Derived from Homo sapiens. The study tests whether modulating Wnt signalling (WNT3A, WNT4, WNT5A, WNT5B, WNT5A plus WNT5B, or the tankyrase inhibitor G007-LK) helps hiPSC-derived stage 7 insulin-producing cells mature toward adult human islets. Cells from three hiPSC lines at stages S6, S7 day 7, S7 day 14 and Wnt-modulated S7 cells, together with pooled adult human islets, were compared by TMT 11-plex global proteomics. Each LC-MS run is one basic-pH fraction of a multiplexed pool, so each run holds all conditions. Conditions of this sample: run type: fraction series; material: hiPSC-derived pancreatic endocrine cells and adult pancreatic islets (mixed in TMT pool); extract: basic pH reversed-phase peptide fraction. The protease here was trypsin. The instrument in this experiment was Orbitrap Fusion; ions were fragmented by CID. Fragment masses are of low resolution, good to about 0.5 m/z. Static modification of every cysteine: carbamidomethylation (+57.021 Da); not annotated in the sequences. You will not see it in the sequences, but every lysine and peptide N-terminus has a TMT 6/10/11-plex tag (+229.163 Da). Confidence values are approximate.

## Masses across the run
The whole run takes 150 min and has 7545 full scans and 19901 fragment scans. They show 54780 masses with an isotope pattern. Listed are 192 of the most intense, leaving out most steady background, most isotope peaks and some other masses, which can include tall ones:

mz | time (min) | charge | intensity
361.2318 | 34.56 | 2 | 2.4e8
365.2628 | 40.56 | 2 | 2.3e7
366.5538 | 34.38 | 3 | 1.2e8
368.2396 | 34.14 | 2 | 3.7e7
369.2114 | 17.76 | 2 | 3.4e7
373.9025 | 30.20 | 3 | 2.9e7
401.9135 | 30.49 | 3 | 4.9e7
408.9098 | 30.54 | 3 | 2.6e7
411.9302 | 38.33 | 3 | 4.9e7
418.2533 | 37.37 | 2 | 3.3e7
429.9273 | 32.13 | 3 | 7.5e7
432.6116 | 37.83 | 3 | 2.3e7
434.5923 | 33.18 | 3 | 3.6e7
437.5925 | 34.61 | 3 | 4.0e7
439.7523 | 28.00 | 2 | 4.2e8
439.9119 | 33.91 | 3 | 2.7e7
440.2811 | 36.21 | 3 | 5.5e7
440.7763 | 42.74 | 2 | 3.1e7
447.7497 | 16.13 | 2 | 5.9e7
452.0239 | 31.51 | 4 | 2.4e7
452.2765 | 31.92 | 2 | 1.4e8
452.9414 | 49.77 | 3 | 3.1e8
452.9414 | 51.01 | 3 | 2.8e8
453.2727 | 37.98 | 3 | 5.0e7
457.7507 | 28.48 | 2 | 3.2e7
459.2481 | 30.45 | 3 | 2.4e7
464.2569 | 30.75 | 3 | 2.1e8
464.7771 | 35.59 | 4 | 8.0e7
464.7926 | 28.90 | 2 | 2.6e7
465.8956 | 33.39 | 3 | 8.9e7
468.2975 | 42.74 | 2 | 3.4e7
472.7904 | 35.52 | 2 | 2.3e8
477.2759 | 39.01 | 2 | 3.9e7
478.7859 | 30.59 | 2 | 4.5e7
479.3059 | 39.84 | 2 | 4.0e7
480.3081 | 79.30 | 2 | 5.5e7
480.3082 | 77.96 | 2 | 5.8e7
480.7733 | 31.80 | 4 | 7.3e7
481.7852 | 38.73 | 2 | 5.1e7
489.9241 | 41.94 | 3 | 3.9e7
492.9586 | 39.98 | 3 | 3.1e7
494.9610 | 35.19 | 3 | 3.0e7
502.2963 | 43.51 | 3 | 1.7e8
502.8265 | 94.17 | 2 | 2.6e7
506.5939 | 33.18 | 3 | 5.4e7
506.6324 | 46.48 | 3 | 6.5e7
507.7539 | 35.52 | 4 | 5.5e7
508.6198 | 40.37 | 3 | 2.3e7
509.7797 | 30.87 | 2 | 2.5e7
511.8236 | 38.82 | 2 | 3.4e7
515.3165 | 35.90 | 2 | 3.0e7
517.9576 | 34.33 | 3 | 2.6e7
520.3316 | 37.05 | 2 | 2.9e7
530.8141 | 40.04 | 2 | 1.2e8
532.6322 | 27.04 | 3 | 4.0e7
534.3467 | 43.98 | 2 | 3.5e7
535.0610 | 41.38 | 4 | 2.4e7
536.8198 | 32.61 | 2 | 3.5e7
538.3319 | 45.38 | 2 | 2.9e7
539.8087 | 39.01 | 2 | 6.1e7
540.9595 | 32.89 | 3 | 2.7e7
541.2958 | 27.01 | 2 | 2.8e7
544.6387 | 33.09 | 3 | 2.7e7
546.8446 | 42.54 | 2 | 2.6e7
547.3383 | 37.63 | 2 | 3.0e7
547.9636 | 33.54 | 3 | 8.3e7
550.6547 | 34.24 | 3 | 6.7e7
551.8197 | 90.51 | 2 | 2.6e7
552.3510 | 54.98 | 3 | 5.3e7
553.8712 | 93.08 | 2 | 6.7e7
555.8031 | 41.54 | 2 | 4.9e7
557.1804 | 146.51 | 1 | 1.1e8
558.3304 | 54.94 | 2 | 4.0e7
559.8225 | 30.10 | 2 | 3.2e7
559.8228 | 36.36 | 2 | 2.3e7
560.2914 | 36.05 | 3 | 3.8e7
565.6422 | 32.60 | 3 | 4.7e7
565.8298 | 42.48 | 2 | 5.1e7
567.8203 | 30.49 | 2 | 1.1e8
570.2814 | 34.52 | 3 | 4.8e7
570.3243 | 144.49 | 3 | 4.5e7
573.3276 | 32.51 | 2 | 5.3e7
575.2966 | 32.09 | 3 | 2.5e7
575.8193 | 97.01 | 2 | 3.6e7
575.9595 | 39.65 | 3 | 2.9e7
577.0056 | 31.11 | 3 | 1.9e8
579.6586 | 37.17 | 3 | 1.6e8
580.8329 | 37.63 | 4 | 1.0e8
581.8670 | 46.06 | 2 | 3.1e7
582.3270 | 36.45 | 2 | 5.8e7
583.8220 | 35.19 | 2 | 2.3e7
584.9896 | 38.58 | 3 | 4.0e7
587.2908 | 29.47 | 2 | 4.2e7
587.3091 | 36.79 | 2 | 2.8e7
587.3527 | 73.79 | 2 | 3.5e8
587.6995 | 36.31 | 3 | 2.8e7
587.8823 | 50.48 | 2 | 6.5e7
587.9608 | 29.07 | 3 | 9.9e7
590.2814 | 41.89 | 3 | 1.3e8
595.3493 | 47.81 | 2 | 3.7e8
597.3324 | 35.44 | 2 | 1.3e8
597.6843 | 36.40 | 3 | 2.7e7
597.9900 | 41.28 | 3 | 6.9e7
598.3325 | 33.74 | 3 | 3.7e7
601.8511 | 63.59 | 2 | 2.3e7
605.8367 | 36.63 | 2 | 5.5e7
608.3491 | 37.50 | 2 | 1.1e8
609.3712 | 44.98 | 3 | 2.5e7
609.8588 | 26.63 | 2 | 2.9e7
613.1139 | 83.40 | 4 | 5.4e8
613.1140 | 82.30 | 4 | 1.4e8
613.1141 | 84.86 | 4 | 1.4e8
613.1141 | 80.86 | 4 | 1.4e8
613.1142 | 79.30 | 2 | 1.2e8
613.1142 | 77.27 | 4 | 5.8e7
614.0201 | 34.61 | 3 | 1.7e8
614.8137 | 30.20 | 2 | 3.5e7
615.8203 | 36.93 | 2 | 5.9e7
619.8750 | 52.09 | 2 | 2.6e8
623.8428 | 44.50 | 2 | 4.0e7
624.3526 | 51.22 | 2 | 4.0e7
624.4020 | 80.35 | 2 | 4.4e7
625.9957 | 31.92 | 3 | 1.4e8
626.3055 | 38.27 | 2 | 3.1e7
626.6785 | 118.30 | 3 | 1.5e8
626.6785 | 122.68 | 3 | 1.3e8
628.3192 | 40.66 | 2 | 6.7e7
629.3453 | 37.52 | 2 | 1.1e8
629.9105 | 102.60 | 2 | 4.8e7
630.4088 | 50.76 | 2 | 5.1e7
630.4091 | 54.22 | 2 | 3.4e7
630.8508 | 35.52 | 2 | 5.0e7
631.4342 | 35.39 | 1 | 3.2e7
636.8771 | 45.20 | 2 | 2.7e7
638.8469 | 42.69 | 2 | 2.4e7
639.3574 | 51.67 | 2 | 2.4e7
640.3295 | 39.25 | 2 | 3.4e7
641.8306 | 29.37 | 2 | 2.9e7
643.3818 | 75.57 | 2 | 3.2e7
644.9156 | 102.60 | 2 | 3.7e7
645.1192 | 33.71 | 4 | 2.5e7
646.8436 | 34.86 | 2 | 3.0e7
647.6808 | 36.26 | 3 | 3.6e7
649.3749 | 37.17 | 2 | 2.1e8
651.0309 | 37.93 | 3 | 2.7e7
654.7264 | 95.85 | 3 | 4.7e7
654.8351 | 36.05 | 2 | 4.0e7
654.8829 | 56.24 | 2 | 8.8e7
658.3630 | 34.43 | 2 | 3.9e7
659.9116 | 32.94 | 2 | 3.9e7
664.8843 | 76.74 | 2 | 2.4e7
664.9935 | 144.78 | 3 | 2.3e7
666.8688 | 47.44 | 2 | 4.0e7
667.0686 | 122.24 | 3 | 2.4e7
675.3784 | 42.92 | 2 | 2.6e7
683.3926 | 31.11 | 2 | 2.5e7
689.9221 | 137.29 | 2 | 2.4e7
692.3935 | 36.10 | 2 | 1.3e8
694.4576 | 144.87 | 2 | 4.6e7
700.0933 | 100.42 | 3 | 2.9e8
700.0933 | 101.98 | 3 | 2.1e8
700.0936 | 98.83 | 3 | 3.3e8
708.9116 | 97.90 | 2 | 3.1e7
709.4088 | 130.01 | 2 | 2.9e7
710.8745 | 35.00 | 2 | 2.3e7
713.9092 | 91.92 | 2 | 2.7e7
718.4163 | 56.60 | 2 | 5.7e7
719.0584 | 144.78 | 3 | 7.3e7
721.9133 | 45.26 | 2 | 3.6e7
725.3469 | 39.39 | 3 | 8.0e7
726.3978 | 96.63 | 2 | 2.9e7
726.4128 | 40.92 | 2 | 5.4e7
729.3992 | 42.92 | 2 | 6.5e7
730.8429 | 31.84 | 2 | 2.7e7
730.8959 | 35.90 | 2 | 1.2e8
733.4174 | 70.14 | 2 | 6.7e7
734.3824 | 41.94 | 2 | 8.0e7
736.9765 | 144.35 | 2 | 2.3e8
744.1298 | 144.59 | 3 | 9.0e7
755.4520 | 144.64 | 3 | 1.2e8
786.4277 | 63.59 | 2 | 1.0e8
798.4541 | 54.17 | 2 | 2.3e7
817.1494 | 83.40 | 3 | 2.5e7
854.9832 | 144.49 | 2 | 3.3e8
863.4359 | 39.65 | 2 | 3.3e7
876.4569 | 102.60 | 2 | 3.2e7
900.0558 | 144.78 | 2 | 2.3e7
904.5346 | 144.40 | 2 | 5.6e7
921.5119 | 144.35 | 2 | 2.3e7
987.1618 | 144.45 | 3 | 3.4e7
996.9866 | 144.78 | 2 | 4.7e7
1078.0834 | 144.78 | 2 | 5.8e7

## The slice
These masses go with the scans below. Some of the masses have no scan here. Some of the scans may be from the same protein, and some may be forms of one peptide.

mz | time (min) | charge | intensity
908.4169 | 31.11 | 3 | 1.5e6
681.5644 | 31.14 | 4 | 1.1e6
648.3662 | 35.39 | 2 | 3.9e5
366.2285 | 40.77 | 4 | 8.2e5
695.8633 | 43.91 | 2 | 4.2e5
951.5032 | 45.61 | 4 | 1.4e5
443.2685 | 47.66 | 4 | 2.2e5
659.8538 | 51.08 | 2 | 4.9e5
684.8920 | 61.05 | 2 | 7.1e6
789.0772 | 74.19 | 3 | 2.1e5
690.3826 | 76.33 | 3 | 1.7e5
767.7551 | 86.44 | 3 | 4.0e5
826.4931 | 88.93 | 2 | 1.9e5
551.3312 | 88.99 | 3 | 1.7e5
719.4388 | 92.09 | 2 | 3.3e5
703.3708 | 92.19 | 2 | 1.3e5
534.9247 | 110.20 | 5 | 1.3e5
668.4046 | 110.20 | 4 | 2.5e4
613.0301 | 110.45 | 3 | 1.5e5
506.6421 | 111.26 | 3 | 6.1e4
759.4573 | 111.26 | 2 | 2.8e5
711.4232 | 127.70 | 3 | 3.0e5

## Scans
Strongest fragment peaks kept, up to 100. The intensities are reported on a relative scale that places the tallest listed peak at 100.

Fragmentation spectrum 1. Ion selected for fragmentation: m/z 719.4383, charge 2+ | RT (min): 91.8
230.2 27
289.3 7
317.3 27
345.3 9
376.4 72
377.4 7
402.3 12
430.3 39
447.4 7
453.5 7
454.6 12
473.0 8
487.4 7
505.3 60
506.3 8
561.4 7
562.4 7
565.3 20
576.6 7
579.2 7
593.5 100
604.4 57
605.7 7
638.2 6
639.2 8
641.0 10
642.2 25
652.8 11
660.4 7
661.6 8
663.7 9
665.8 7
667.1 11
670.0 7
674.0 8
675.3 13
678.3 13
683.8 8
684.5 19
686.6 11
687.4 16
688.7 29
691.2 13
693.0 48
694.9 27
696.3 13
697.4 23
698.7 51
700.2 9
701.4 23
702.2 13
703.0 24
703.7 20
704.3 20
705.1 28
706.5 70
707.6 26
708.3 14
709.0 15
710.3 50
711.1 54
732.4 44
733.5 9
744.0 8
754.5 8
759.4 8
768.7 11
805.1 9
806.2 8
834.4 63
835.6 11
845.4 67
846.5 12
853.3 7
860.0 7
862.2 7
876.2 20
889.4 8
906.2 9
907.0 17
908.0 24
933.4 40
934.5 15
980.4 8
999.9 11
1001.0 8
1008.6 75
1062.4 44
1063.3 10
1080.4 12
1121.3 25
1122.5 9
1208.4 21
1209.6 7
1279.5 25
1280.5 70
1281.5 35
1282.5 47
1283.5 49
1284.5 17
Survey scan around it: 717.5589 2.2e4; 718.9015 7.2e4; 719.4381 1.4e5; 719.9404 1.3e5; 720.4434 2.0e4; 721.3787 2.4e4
Match: SLYLQVEK
Certainty: firm, 99%
Fragment assignments: y(1) (376.4), y(2) (505.3), y(3) (604.4), y(4) (732.4), y(5) (845.4), y(6) (1008.6), y(7)^2 (561.4), b(1) (317.3), b(2) (430.3), b(3) (593.5), b(4) (706.5), b(5) (834.4), b(6) (933.4), b(7) (1062.4), y(2)-H2O (487.4), a(1) (289.3), a(2) (402.3), a(3) (565.3), parent-H2O^2 (710.3), y(1) 13C (377.4), y(2) 13C (506.3), b(4) 13C (707.6), y(4) 13C (733.5), y(5) 13C (846.5), b(6) 13C (934.5), b(7) 13C (1063.3)

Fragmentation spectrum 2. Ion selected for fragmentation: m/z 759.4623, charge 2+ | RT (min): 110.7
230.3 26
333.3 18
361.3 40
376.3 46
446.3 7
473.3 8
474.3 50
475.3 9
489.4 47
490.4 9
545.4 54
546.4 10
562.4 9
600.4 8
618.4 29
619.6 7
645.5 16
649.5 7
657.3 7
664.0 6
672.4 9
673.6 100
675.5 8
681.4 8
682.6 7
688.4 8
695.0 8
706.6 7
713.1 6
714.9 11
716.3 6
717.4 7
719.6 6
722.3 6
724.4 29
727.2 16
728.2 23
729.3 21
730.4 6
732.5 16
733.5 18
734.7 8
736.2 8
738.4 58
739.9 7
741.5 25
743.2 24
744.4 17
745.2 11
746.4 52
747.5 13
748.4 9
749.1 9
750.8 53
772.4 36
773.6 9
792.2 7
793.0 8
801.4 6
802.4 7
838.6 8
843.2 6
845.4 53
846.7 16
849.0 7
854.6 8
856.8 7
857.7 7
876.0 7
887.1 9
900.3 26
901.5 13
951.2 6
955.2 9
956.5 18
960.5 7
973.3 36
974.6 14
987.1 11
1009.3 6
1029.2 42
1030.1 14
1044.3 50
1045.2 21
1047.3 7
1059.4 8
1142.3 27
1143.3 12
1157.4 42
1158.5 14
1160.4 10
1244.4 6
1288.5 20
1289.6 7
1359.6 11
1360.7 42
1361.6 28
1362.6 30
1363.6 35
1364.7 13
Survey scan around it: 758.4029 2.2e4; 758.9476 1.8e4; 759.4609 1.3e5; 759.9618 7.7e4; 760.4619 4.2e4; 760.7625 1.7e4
Match: MLAQVQELK
Certainty: firm, 99%
Fragment assignments: y(1) (376.3), y(2) (489.4), y(3) (618.4), y(4) (746.4), y(5) (845.4), y(6) (973.3), y(7) (1044.3), y(8) (1157.4), b(1) (361.3), b(2) (474.3), b(3) (545.4), b(4) (673.6), b(5) (772.4), b(6) (900.3), y(3)-H2O (600.4), y(6)-NH3 (956.5), a(1) (333.3), a(2) (446.3), parent-H2O^2 (750.8), b(2) 13C (475.3), y(2) 13C (490.4), b(3) 13C (546.4), y(4) 13C (747.5), b(5) 13C (773.6), y(7) 13C (1045.2), y(8) 13C (1158.5)

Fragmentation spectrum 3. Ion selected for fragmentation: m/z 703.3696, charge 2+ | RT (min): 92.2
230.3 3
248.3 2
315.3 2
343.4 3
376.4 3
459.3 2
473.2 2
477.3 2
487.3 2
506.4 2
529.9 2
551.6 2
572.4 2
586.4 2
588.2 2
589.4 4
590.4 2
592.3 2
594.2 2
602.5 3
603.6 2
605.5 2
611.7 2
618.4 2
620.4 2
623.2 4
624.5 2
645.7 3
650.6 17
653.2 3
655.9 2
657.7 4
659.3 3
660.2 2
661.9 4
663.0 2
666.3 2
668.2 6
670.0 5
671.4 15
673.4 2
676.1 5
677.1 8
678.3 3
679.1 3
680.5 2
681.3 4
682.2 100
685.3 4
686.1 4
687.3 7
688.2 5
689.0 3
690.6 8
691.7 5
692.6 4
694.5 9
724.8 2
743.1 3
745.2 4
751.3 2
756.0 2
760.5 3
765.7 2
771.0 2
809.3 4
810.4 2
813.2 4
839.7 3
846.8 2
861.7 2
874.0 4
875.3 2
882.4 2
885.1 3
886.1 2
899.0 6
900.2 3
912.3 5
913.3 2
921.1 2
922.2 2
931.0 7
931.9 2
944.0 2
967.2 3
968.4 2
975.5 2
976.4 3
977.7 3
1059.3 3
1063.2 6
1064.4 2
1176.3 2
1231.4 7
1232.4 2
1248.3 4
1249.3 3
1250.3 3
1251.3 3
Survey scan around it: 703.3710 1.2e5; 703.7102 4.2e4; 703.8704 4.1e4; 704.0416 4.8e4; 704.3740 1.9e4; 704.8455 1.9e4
Match: LYGSYVFGDR
Certainty: good, 90%
Fragment assignments: y(9) (1063.2), b(4) (650.6), b(5) (813.2), b(6) (912.3), b(7) (1059.3), b(9) (1231.4), b(6) 13C (913.3), y(9) 13C (1064.4), b(9) 13C (1232.4)

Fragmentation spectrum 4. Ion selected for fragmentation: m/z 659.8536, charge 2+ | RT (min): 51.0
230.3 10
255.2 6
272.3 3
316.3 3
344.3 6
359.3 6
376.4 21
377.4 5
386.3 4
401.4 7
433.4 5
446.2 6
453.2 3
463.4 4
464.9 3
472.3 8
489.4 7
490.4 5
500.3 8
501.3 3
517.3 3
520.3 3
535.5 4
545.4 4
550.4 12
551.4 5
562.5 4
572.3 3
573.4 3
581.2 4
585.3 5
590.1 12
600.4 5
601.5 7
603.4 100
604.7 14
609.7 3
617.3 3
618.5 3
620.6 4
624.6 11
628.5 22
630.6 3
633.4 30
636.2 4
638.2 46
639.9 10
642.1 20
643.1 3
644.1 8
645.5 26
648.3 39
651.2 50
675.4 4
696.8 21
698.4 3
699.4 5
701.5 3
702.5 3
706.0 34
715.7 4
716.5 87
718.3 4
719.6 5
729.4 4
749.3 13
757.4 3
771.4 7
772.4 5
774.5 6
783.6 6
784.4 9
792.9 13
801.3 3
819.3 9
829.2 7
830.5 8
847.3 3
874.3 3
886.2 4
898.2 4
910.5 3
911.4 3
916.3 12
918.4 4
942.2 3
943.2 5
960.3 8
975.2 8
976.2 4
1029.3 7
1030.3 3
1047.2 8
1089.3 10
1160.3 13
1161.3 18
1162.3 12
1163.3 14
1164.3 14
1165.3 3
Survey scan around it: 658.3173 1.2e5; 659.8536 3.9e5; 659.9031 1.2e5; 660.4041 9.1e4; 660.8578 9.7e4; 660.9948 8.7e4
Match: NGVTDLSMPR
Certainty: firm, 99%
Fragment assignments: y(2) (272.3), y(5) (603.4), y(6) (718.3), y(7) (819.3), y(8) (918.4), b(1) (344.3), b(2) (401.4), b(3) (500.3), b(4) (601.5), b(5) (716.5), b(7) (916.3), y(2)-NH3 (255.2), y(3)-NH3 (386.3), y(5)-H2O (585.3), b(5)-H2O (698.4), b(5)-NH3 (699.4), a(1) (316.3), a(4) (573.4), parent-H2O^2 (651.2), b(3) 13C (501.3)

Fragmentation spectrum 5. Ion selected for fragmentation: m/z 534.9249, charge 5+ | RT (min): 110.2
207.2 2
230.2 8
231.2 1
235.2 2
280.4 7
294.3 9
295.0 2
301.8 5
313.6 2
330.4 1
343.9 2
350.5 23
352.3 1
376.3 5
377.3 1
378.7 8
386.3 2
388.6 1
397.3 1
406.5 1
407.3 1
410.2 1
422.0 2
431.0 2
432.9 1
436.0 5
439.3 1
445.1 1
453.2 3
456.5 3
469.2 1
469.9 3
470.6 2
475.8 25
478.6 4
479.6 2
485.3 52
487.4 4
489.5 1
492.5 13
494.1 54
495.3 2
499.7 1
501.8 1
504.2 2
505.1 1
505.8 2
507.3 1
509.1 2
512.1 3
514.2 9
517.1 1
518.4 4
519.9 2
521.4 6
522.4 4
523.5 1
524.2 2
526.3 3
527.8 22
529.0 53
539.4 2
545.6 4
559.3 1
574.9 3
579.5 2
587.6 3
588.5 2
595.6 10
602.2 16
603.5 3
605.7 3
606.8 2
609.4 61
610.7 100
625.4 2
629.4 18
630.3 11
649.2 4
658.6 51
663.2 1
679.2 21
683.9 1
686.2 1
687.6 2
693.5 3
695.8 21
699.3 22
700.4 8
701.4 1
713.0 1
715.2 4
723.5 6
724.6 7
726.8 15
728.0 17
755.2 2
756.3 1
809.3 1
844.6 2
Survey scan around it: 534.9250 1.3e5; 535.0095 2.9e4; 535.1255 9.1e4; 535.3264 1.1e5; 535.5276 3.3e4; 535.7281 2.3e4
Match: KPWLAYPHYKPPEK
Certainty: firm, 99%
Fragment assignments: y(1) (376.3), y(3) (602.2), y(4) (699.3), y(4)^2 (350.5), y(5)^2 (529.0), y(6)^2 (610.7), y(7)^2 (679.2), y(10)^2 (844.6), y(13)^3 (695.8), b(1) (587.6), b(1)^2 (294.3), b(4)^2 (492.5), b(5)^2 (527.8), b(6)^2 (609.4), b(8)^2 (726.8), y(2)-H2O (487.4), y(1) 13C (377.3), y(4) 13C (700.4)

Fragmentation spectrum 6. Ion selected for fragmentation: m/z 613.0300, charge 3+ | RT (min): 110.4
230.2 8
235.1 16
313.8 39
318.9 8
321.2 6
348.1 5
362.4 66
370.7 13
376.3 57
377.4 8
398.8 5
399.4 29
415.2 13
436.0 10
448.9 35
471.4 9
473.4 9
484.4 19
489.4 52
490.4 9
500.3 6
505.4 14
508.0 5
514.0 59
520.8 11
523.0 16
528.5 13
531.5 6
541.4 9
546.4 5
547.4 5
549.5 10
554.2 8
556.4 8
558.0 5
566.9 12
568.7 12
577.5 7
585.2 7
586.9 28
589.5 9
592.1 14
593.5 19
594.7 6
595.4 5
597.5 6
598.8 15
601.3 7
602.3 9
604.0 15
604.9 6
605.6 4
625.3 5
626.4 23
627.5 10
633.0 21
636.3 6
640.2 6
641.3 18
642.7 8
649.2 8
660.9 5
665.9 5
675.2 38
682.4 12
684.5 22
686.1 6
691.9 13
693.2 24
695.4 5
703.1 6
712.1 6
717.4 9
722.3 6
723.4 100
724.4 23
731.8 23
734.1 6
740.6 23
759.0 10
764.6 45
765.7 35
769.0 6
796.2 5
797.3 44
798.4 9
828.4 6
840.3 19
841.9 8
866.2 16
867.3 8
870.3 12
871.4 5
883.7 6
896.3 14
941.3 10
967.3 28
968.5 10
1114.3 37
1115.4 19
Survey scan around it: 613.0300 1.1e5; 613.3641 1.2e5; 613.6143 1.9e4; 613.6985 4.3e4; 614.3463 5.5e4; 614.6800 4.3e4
Match: ANPQ[Deamidated]VGVAFPHIK
Certainty: good, 85%
Next best: AN[Deamidated]PQVGVAFPHIK, speculative, 10%
Positional isomers that this scan does not fully resolve.
Fragment assignments (best match): y(1) (376.3), y(2) (489.4), y(3) (626.4), y(3)^2 (313.8), y(4) (723.4), y(4)^2 (362.4), y(5) (870.3), y(6) (941.3), y(7)^2 (520.8), y(8)^2 (549.5), y(9)^2 (598.8), y(12)^2 (769.0), b(2) (415.2), b(4) (641.3), b(6) (797.3), b(6)^2 (399.4), b(7) (896.3), b(7)^2 (448.9), b(8) (967.3), b(11)^2 (675.2), y(6)^2 or y(2)-H2O (471.4), b(8)^2 or a(3) (484.4), y(1) 13C (377.4), y(2) 13C (490.4), y(3) 13C (627.5), y(4) 13C (724.4), b(6) 13C (798.4), y(5) 13C (871.4), b(8) 13C (968.5)

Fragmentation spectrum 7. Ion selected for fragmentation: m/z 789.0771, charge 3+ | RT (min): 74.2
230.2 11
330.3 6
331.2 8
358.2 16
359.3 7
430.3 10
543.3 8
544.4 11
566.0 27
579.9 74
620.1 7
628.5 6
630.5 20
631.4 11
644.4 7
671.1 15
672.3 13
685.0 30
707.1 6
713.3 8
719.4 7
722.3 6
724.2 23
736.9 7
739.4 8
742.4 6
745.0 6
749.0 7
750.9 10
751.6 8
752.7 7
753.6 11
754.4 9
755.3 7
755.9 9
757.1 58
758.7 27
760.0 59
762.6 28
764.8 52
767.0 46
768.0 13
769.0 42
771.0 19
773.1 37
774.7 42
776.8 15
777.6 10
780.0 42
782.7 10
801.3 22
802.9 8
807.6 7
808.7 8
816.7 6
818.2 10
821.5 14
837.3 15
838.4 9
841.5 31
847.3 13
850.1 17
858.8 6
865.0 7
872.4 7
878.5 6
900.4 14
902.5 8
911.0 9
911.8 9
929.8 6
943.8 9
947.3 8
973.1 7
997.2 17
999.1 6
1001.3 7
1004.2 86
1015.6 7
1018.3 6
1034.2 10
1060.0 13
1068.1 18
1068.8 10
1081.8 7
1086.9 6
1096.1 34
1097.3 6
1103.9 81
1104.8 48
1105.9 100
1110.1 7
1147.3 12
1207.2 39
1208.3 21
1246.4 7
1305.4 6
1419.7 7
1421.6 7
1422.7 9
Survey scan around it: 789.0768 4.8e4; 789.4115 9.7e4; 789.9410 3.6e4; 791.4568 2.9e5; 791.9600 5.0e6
Match: QWQEKPLCLGTSGSCR
Certainty: firm, 99%
Fragment assignments: y(5) (566.0), y(7) (724.2), y(8) (837.3), y(9) (997.2), y(11) (1207.2), y(12)^2 (782.7), y(13)^2 (847.3), y(14)^2 (911.8), y(15)^2 (1004.2), b(1) (358.2), b(2) (544.4), b(3) (672.3), b(4) (801.3), b(5)^2 (579.9), b(7)^2 (685.0), b(8)^2 (764.8), b(9)^2 (821.5), b(10)^2 (850.1), b(11)^2 (900.4), b(12)^2 (943.8), b(15)^2 (1096.1), y(7)-NH3 (707.1), b(8)-H2O^2 (755.9), y(8) 13C (838.4), y(11) 13C (1208.3)

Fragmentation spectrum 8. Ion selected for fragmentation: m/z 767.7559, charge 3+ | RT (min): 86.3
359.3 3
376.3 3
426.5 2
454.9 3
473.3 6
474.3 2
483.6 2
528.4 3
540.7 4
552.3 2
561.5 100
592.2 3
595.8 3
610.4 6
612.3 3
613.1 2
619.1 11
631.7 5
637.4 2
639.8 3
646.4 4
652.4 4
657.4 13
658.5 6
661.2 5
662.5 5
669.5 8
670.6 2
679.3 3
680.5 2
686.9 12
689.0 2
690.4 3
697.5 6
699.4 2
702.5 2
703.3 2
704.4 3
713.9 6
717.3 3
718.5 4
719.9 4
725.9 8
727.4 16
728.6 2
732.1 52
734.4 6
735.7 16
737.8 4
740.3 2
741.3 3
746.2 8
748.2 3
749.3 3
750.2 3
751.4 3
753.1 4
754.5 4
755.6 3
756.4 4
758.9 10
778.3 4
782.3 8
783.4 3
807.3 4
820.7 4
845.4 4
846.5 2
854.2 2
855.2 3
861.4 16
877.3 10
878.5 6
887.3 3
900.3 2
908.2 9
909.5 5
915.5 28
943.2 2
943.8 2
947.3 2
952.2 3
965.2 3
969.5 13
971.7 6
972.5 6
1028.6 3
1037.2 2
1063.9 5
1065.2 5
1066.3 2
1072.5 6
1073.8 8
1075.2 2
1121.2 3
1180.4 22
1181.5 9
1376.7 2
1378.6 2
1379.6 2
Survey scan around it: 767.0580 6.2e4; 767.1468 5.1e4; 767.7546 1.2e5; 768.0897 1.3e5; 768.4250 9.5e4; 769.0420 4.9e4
Match: EGPVGLP[Oxidation]GIDGRP[Oxidation]GPIGPAGAR
Certainty: tentative, 40%
Next best: EGPVGLP[Oxidation]GIDGRPGP[Oxidation]IGPAGAR, speculative, 25%; EGPVGLP[Oxidation]GIDGRPGPIGP[Oxidation]AGAR, speculative, 5%
Positional isomers that this scan does not fully resolve.
Fragment assignments (best match): y(10) (908.2), y(12)^2 (561.5), y(18)^2 (845.4), b(4) (612.3), b(8) (952.2), b(10) (1180.4), b(7)-H2O (877.3), b(11)^2 or y(13)^2 (619.1), b(6) or b(14)^2 (782.3), b(10) 13C (1181.5)

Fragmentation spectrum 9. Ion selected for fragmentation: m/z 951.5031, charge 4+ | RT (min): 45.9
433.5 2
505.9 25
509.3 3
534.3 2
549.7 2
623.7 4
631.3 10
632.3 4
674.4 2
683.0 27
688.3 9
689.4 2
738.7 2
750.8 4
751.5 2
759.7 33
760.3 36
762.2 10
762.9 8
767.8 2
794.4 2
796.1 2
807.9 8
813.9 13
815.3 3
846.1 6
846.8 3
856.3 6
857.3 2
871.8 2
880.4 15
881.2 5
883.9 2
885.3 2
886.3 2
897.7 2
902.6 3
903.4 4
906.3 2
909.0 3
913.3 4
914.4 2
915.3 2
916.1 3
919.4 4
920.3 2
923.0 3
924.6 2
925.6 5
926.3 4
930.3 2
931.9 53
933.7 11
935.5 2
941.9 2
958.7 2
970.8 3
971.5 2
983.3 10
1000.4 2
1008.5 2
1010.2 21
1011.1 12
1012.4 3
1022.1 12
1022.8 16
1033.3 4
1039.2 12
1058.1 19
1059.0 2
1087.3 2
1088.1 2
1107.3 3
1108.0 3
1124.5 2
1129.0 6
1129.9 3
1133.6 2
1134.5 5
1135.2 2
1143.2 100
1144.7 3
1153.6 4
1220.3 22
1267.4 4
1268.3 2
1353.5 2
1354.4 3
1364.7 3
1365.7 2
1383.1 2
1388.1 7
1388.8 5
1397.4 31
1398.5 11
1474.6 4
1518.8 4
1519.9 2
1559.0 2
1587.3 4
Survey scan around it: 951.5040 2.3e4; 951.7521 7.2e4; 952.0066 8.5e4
Match: no confident match

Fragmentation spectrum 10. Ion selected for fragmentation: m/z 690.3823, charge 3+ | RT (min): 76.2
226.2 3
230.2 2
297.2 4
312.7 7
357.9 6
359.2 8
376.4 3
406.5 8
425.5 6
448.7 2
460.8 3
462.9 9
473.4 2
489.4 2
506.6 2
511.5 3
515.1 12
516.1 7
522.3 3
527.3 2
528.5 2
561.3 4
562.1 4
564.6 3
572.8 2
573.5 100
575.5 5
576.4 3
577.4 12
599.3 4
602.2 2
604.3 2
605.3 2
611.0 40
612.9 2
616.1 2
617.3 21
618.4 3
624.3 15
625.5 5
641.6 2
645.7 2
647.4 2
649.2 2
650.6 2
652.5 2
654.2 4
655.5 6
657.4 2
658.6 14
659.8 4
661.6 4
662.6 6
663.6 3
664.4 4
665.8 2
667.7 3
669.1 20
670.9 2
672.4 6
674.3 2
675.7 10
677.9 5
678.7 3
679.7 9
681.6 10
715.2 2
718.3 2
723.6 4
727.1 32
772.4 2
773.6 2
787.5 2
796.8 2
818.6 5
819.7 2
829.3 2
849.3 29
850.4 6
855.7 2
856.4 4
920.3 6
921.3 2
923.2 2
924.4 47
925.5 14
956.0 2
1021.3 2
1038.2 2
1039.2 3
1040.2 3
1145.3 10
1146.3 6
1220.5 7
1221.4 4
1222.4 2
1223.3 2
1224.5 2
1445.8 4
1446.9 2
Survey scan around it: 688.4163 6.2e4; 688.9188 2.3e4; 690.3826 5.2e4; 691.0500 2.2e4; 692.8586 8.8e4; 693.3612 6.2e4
Match: ASASAPPLPQAPQPPAPSR
Certainty: firm, 99%
Fragment assignments: y(3) (359.2), y(5) (527.3), y(6) (624.3), y(8) (849.3), y(9) (920.3), y(9)^2 (460.8), y(11) (1145.3), y(11)^2 (573.5), y(14)^2 (727.1), b(5) (617.3), b(8) (924.4), b(8)^2 (462.9), b(11) (1220.5), b(11)^2 (611.0), b(13) (1445.8), b(5)-H2O (599.3), b(5) 13C (618.4), y(8) 13C (850.4), y(9) 13C (921.3), b(8) 13C (925.5), y(11) 13C (1146.3), b(11) 13C (1221.4), b(13) 13C (1446.9)

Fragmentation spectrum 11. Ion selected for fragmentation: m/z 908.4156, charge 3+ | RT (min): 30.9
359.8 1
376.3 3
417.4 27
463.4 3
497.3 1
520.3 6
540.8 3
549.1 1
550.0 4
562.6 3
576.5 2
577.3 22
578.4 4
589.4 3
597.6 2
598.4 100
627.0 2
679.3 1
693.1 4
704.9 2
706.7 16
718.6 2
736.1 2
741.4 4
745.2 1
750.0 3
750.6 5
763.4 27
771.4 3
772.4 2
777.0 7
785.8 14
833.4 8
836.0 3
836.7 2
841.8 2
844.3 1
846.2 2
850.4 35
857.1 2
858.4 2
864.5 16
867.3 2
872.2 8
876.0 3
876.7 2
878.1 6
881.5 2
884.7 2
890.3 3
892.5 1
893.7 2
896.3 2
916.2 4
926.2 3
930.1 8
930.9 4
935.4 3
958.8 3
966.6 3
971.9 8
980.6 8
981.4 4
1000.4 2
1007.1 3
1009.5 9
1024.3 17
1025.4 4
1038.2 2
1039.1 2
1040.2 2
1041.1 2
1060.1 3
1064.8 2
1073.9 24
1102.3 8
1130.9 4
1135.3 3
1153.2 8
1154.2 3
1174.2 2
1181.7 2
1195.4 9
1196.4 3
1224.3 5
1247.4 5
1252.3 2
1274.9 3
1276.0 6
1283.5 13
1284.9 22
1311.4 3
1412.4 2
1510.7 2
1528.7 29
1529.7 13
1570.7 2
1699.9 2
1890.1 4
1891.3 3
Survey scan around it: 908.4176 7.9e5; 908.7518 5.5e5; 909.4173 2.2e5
Match: MKDCSN[Deamidated]GCSAECTGEGGSK
Certainty: firm, 98%
Fragment assignments: y(1) (376.3), y(2) (463.4), y(3) (520.3), y(6) (763.4), y(7) (864.5), y(8) (1024.3), y(13) (1528.7), b(3) (833.4), b(3)^2 (417.4), b(5)^2 (540.8), b(6) (1195.4), b(6)^2 (598.4), b(7)^2 (627.0), b(10) (1570.7), b(10)^2 (785.8), b(11)^2 (850.4), b(14)^2 (1009.5), b(15)^2 (1073.9), b(16)^2 (1102.3), b(17)^2 (1130.9), y(4) or y(9)^2 (577.3), b(8)^2 or y(5) (706.7), y(8) 13C (1025.4), b(6) 13C (1196.4), y(13) 13C (1529.7)

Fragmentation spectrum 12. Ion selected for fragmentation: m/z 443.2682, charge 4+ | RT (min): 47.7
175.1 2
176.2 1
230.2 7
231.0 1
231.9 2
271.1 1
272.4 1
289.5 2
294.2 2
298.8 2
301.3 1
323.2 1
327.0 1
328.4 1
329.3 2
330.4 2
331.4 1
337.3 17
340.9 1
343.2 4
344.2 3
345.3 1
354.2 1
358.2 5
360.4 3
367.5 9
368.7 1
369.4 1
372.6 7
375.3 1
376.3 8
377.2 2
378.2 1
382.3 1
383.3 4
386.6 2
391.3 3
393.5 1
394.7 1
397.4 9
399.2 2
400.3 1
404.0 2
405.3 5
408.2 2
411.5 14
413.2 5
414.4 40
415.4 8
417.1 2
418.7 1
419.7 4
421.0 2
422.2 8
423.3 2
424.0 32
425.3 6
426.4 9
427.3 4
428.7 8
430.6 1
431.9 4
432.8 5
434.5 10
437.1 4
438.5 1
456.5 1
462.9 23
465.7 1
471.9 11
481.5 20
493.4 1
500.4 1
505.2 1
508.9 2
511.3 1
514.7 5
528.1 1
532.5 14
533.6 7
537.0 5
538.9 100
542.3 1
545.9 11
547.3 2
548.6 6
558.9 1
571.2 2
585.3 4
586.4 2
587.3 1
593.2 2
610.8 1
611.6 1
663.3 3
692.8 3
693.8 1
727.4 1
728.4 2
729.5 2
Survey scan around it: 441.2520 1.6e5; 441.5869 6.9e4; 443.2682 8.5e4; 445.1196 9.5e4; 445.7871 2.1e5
Match: RYMEDLKK
Certainty: fair, 80%
Fragment assignments: y(1) (376.3), y(2)^2 (367.5), y(3)^2 (424.0), y(4)^2 (481.5), y(5)^2 (545.9), y(7)^2 (692.8), b(4)^2 (405.3), b(5)^2 (462.9), y(1) 13C (377.2)

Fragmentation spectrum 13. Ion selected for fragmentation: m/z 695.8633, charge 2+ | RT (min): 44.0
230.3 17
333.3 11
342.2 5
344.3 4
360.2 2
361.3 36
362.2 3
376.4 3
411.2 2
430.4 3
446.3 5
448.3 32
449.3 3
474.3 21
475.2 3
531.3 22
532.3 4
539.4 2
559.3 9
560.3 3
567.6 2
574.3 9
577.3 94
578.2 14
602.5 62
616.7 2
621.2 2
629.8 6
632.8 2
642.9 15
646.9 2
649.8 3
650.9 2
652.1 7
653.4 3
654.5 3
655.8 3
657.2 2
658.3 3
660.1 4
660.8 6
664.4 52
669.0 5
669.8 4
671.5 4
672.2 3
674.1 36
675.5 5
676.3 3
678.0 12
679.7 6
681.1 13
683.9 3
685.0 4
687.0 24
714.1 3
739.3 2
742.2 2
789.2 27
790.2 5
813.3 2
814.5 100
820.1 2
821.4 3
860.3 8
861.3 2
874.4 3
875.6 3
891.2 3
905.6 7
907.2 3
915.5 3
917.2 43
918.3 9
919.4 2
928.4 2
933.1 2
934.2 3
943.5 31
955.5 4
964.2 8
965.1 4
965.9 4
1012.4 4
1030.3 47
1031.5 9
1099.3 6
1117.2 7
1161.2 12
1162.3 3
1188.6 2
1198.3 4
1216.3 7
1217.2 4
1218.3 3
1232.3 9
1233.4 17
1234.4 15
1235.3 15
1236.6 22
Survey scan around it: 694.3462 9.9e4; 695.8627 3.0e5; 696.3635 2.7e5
Match: MLGAPDESSVR
Certainty: firm, 99%
Fragment assignments: y(4) (448.3), y(5) (577.3), y(7) (789.2), y(8) (860.3), y(9) (917.2), b(2) (474.3), b(3) (531.3), b(4) (602.5), b(6) (814.5), b(7) (943.5), y(3)-NH3 (344.3), y(5)-H2O (559.3), a(1) (333.3), a(2) (446.3), a(4) (574.3), y(3) or b(1) (361.3), y(10) or b(8) (1030.3), parent-H2O^2 (687.0), y(4) 13C (449.3), b(2) 13C (475.2), b(3) 13C (532.3), y(5) 13C (578.2), y(7) 13C (790.2), y(8) 13C (861.3), y(9) 13C (918.3)

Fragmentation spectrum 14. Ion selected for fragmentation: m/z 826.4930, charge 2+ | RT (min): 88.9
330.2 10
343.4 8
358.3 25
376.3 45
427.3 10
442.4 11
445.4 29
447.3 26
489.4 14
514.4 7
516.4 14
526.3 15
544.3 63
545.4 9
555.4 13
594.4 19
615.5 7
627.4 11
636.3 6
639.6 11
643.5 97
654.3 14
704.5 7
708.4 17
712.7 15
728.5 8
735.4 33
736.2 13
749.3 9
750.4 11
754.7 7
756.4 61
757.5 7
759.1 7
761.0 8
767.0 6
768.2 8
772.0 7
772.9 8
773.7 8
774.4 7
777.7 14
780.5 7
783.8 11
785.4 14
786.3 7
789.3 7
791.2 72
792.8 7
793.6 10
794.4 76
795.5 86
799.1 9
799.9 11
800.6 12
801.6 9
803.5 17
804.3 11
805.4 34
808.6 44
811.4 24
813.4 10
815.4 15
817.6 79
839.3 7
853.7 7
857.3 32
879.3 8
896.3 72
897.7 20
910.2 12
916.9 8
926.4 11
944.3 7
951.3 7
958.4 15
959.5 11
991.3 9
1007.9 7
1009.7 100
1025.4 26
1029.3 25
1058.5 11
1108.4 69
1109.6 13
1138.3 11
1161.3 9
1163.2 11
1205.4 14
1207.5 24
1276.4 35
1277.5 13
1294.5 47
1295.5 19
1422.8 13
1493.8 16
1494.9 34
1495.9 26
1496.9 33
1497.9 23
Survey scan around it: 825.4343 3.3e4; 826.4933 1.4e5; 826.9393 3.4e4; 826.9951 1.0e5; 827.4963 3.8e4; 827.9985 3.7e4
Match: QSVVLTSNFAK
Certainty: firm, 99%
Fragment assignments: y(1) (376.3), y(2) (447.3), y(3) (594.4), y(4) (708.4), y(5) (795.5), y(6) (896.3), y(7) (1009.7), y(8) (1108.4), y(10) (1294.5), b(1) (358.3), b(2) (445.4), b(3) (544.3), b(4) (643.5), b(5) (756.4), b(8) (1058.5), y(6)-NH3 (879.3), b(2)-H2O (427.3), b(3)-H2O (526.3), b(6)-H2O (839.3), b(7)-H2O (926.4), a(1) (330.2), a(3) (516.4), a(4) (615.5), a(5) (728.5), parent-H2O^2 (817.6), b(3) 13C (545.4), b(5) 13C (757.5), y(10) 13C (1295.5)

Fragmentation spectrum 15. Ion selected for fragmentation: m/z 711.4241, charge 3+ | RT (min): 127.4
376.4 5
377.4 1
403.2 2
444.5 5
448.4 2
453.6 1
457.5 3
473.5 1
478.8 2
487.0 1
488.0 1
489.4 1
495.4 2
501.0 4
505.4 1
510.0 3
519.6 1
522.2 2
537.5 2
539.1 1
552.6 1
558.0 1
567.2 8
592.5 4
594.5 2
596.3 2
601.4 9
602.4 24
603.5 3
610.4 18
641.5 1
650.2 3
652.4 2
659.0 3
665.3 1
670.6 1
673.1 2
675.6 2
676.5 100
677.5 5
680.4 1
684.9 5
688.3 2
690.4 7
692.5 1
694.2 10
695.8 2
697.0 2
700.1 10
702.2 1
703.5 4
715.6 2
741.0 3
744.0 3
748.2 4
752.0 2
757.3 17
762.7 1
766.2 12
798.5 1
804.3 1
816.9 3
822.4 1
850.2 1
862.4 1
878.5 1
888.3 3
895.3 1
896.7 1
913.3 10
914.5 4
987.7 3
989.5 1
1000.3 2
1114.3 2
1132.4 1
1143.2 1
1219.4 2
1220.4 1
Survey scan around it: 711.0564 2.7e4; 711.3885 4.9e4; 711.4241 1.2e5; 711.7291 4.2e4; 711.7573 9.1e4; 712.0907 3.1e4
Match: GLHGPLTLNSPLTPEK
Certainty: firm, 99%
Fragment assignments: y(1) (376.4), y(3) (602.4), y(4) (703.5), y(6) (913.3), y(6)^2 (457.5), b(3) (537.5), b(8)^2 (510.0), b(9)^2 (567.2), b(10)^2 (610.4), b(11)^2 (659.0), b(13)^2 (766.2), b(10)-H2O^2 (601.4), b(13)-H2O^2 (757.3), y(1) 13C (377.4), y(3) 13C (603.5)

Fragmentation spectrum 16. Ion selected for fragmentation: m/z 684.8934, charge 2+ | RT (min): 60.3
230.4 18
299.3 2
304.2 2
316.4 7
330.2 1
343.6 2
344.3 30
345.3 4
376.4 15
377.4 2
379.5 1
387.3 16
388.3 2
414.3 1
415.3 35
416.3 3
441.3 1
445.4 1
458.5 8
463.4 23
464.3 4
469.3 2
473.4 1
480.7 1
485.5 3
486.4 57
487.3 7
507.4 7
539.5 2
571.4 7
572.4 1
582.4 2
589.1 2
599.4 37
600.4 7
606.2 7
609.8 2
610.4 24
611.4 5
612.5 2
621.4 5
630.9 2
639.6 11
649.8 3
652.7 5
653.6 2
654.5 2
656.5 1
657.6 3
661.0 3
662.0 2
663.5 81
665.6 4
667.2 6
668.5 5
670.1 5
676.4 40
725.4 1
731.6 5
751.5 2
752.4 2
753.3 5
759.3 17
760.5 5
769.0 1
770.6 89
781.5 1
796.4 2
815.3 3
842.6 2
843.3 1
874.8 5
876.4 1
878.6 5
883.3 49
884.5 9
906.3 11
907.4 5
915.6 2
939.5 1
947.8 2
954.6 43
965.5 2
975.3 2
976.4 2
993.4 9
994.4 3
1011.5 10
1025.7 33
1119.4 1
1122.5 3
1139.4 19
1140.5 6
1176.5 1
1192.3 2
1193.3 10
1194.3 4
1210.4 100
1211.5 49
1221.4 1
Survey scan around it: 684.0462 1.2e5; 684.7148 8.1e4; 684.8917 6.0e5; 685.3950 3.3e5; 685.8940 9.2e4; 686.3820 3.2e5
Match: NAAICFSK
Certainty: good, 90%
Fragment assignments: y(1) (376.4), y(2) (463.4), y(3) (610.4), y(4) (770.6), y(5) (883.3), y(6) (954.6), y(7) (1025.7), b(1) (344.3), b(2) (415.3), b(3) (486.4), b(4) (599.4), b(5) (759.3), b(6) (906.3), b(7) (993.4), b(3)-NH3 (469.3), a(1) (316.4), a(2) (387.3), a(3) (458.5), a(4) (571.4), a(6) (878.6), a(7) (965.5), y(1) 13C (377.4), b(2) 13C (416.3), y(2) 13C (464.3), b(3) 13C (487.3), b(4) 13C (600.4), y(3) 13C (611.4), b(5) 13C (760.5), b(6) 13C (907.4), b(7) 13C (994.4)

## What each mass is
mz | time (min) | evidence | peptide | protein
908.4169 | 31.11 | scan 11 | MKDCSN[Deamidated]GCSAECTGEGGSK | BCAT1
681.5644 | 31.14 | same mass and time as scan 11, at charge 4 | MKDCSN[Deamidated]GCSAECTGEGGSK | BCAT1
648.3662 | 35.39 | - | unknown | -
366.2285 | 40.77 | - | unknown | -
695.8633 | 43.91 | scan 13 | MLGAPDESSVR | KIF21A
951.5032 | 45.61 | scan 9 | unknown | -
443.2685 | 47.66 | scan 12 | RYMEDLKK (uncertain) | PGM2L1, if the peptide is right
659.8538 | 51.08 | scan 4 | NGVTDLSMPR | OARD1
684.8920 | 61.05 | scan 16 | NAAICFSK | PLA2G1B
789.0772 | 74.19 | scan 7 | QWQEKPLCLGTSGSCR | HHIP
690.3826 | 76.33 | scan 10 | ASASAPPLPQAPQPPAPSR | TRIM71
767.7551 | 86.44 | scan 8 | EGPVGLP[Oxidation]GIDGRP[Oxidation]GPIGPAGAR (only a guess) | COL1A2, if the peptide is right
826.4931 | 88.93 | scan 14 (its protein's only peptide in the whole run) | QSVVLTSNFAK | ADAM11 (rests on one peptide)
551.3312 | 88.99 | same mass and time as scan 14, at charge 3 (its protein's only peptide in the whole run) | QSVVLTSNFAK | ADAM11 (rests on one peptide)
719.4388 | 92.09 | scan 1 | SLYLQVEK | TRIM71
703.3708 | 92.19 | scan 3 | LYGSYVFGDR | HHIP
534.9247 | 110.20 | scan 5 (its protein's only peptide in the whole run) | KPWLAYPHYKPPEK | PCYOX1 (rests on one peptide)
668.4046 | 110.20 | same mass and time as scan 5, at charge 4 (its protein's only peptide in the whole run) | KPWLAYPHYKPPEK | PCYOX1 (rests on one peptide)
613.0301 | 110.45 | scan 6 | ANPQ[Deamidated]VGVAFPHIK (site uncertain) | XRCC5
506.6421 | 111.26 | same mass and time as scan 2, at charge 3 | MLAQVQELK | TRIM71
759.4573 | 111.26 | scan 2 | MLAQVQELK | TRIM71
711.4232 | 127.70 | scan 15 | GLHGPLTLNSPLTPEK | AOX1

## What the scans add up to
- Scans 1, 2 and 10: 3 peptides of E3 ubiquitin-protein ligase TRIM71 (TRIM71, Q2Q1W2). These scans cover residues 160-178, 396-403 and 437-445 of its 868 residues.
- Scans 3 and 7: 2 peptides of Hedgehog-interacting protein (HHIP, Q96QV1). These scans cover residues 505-514 and 529-544 of its 700 residues.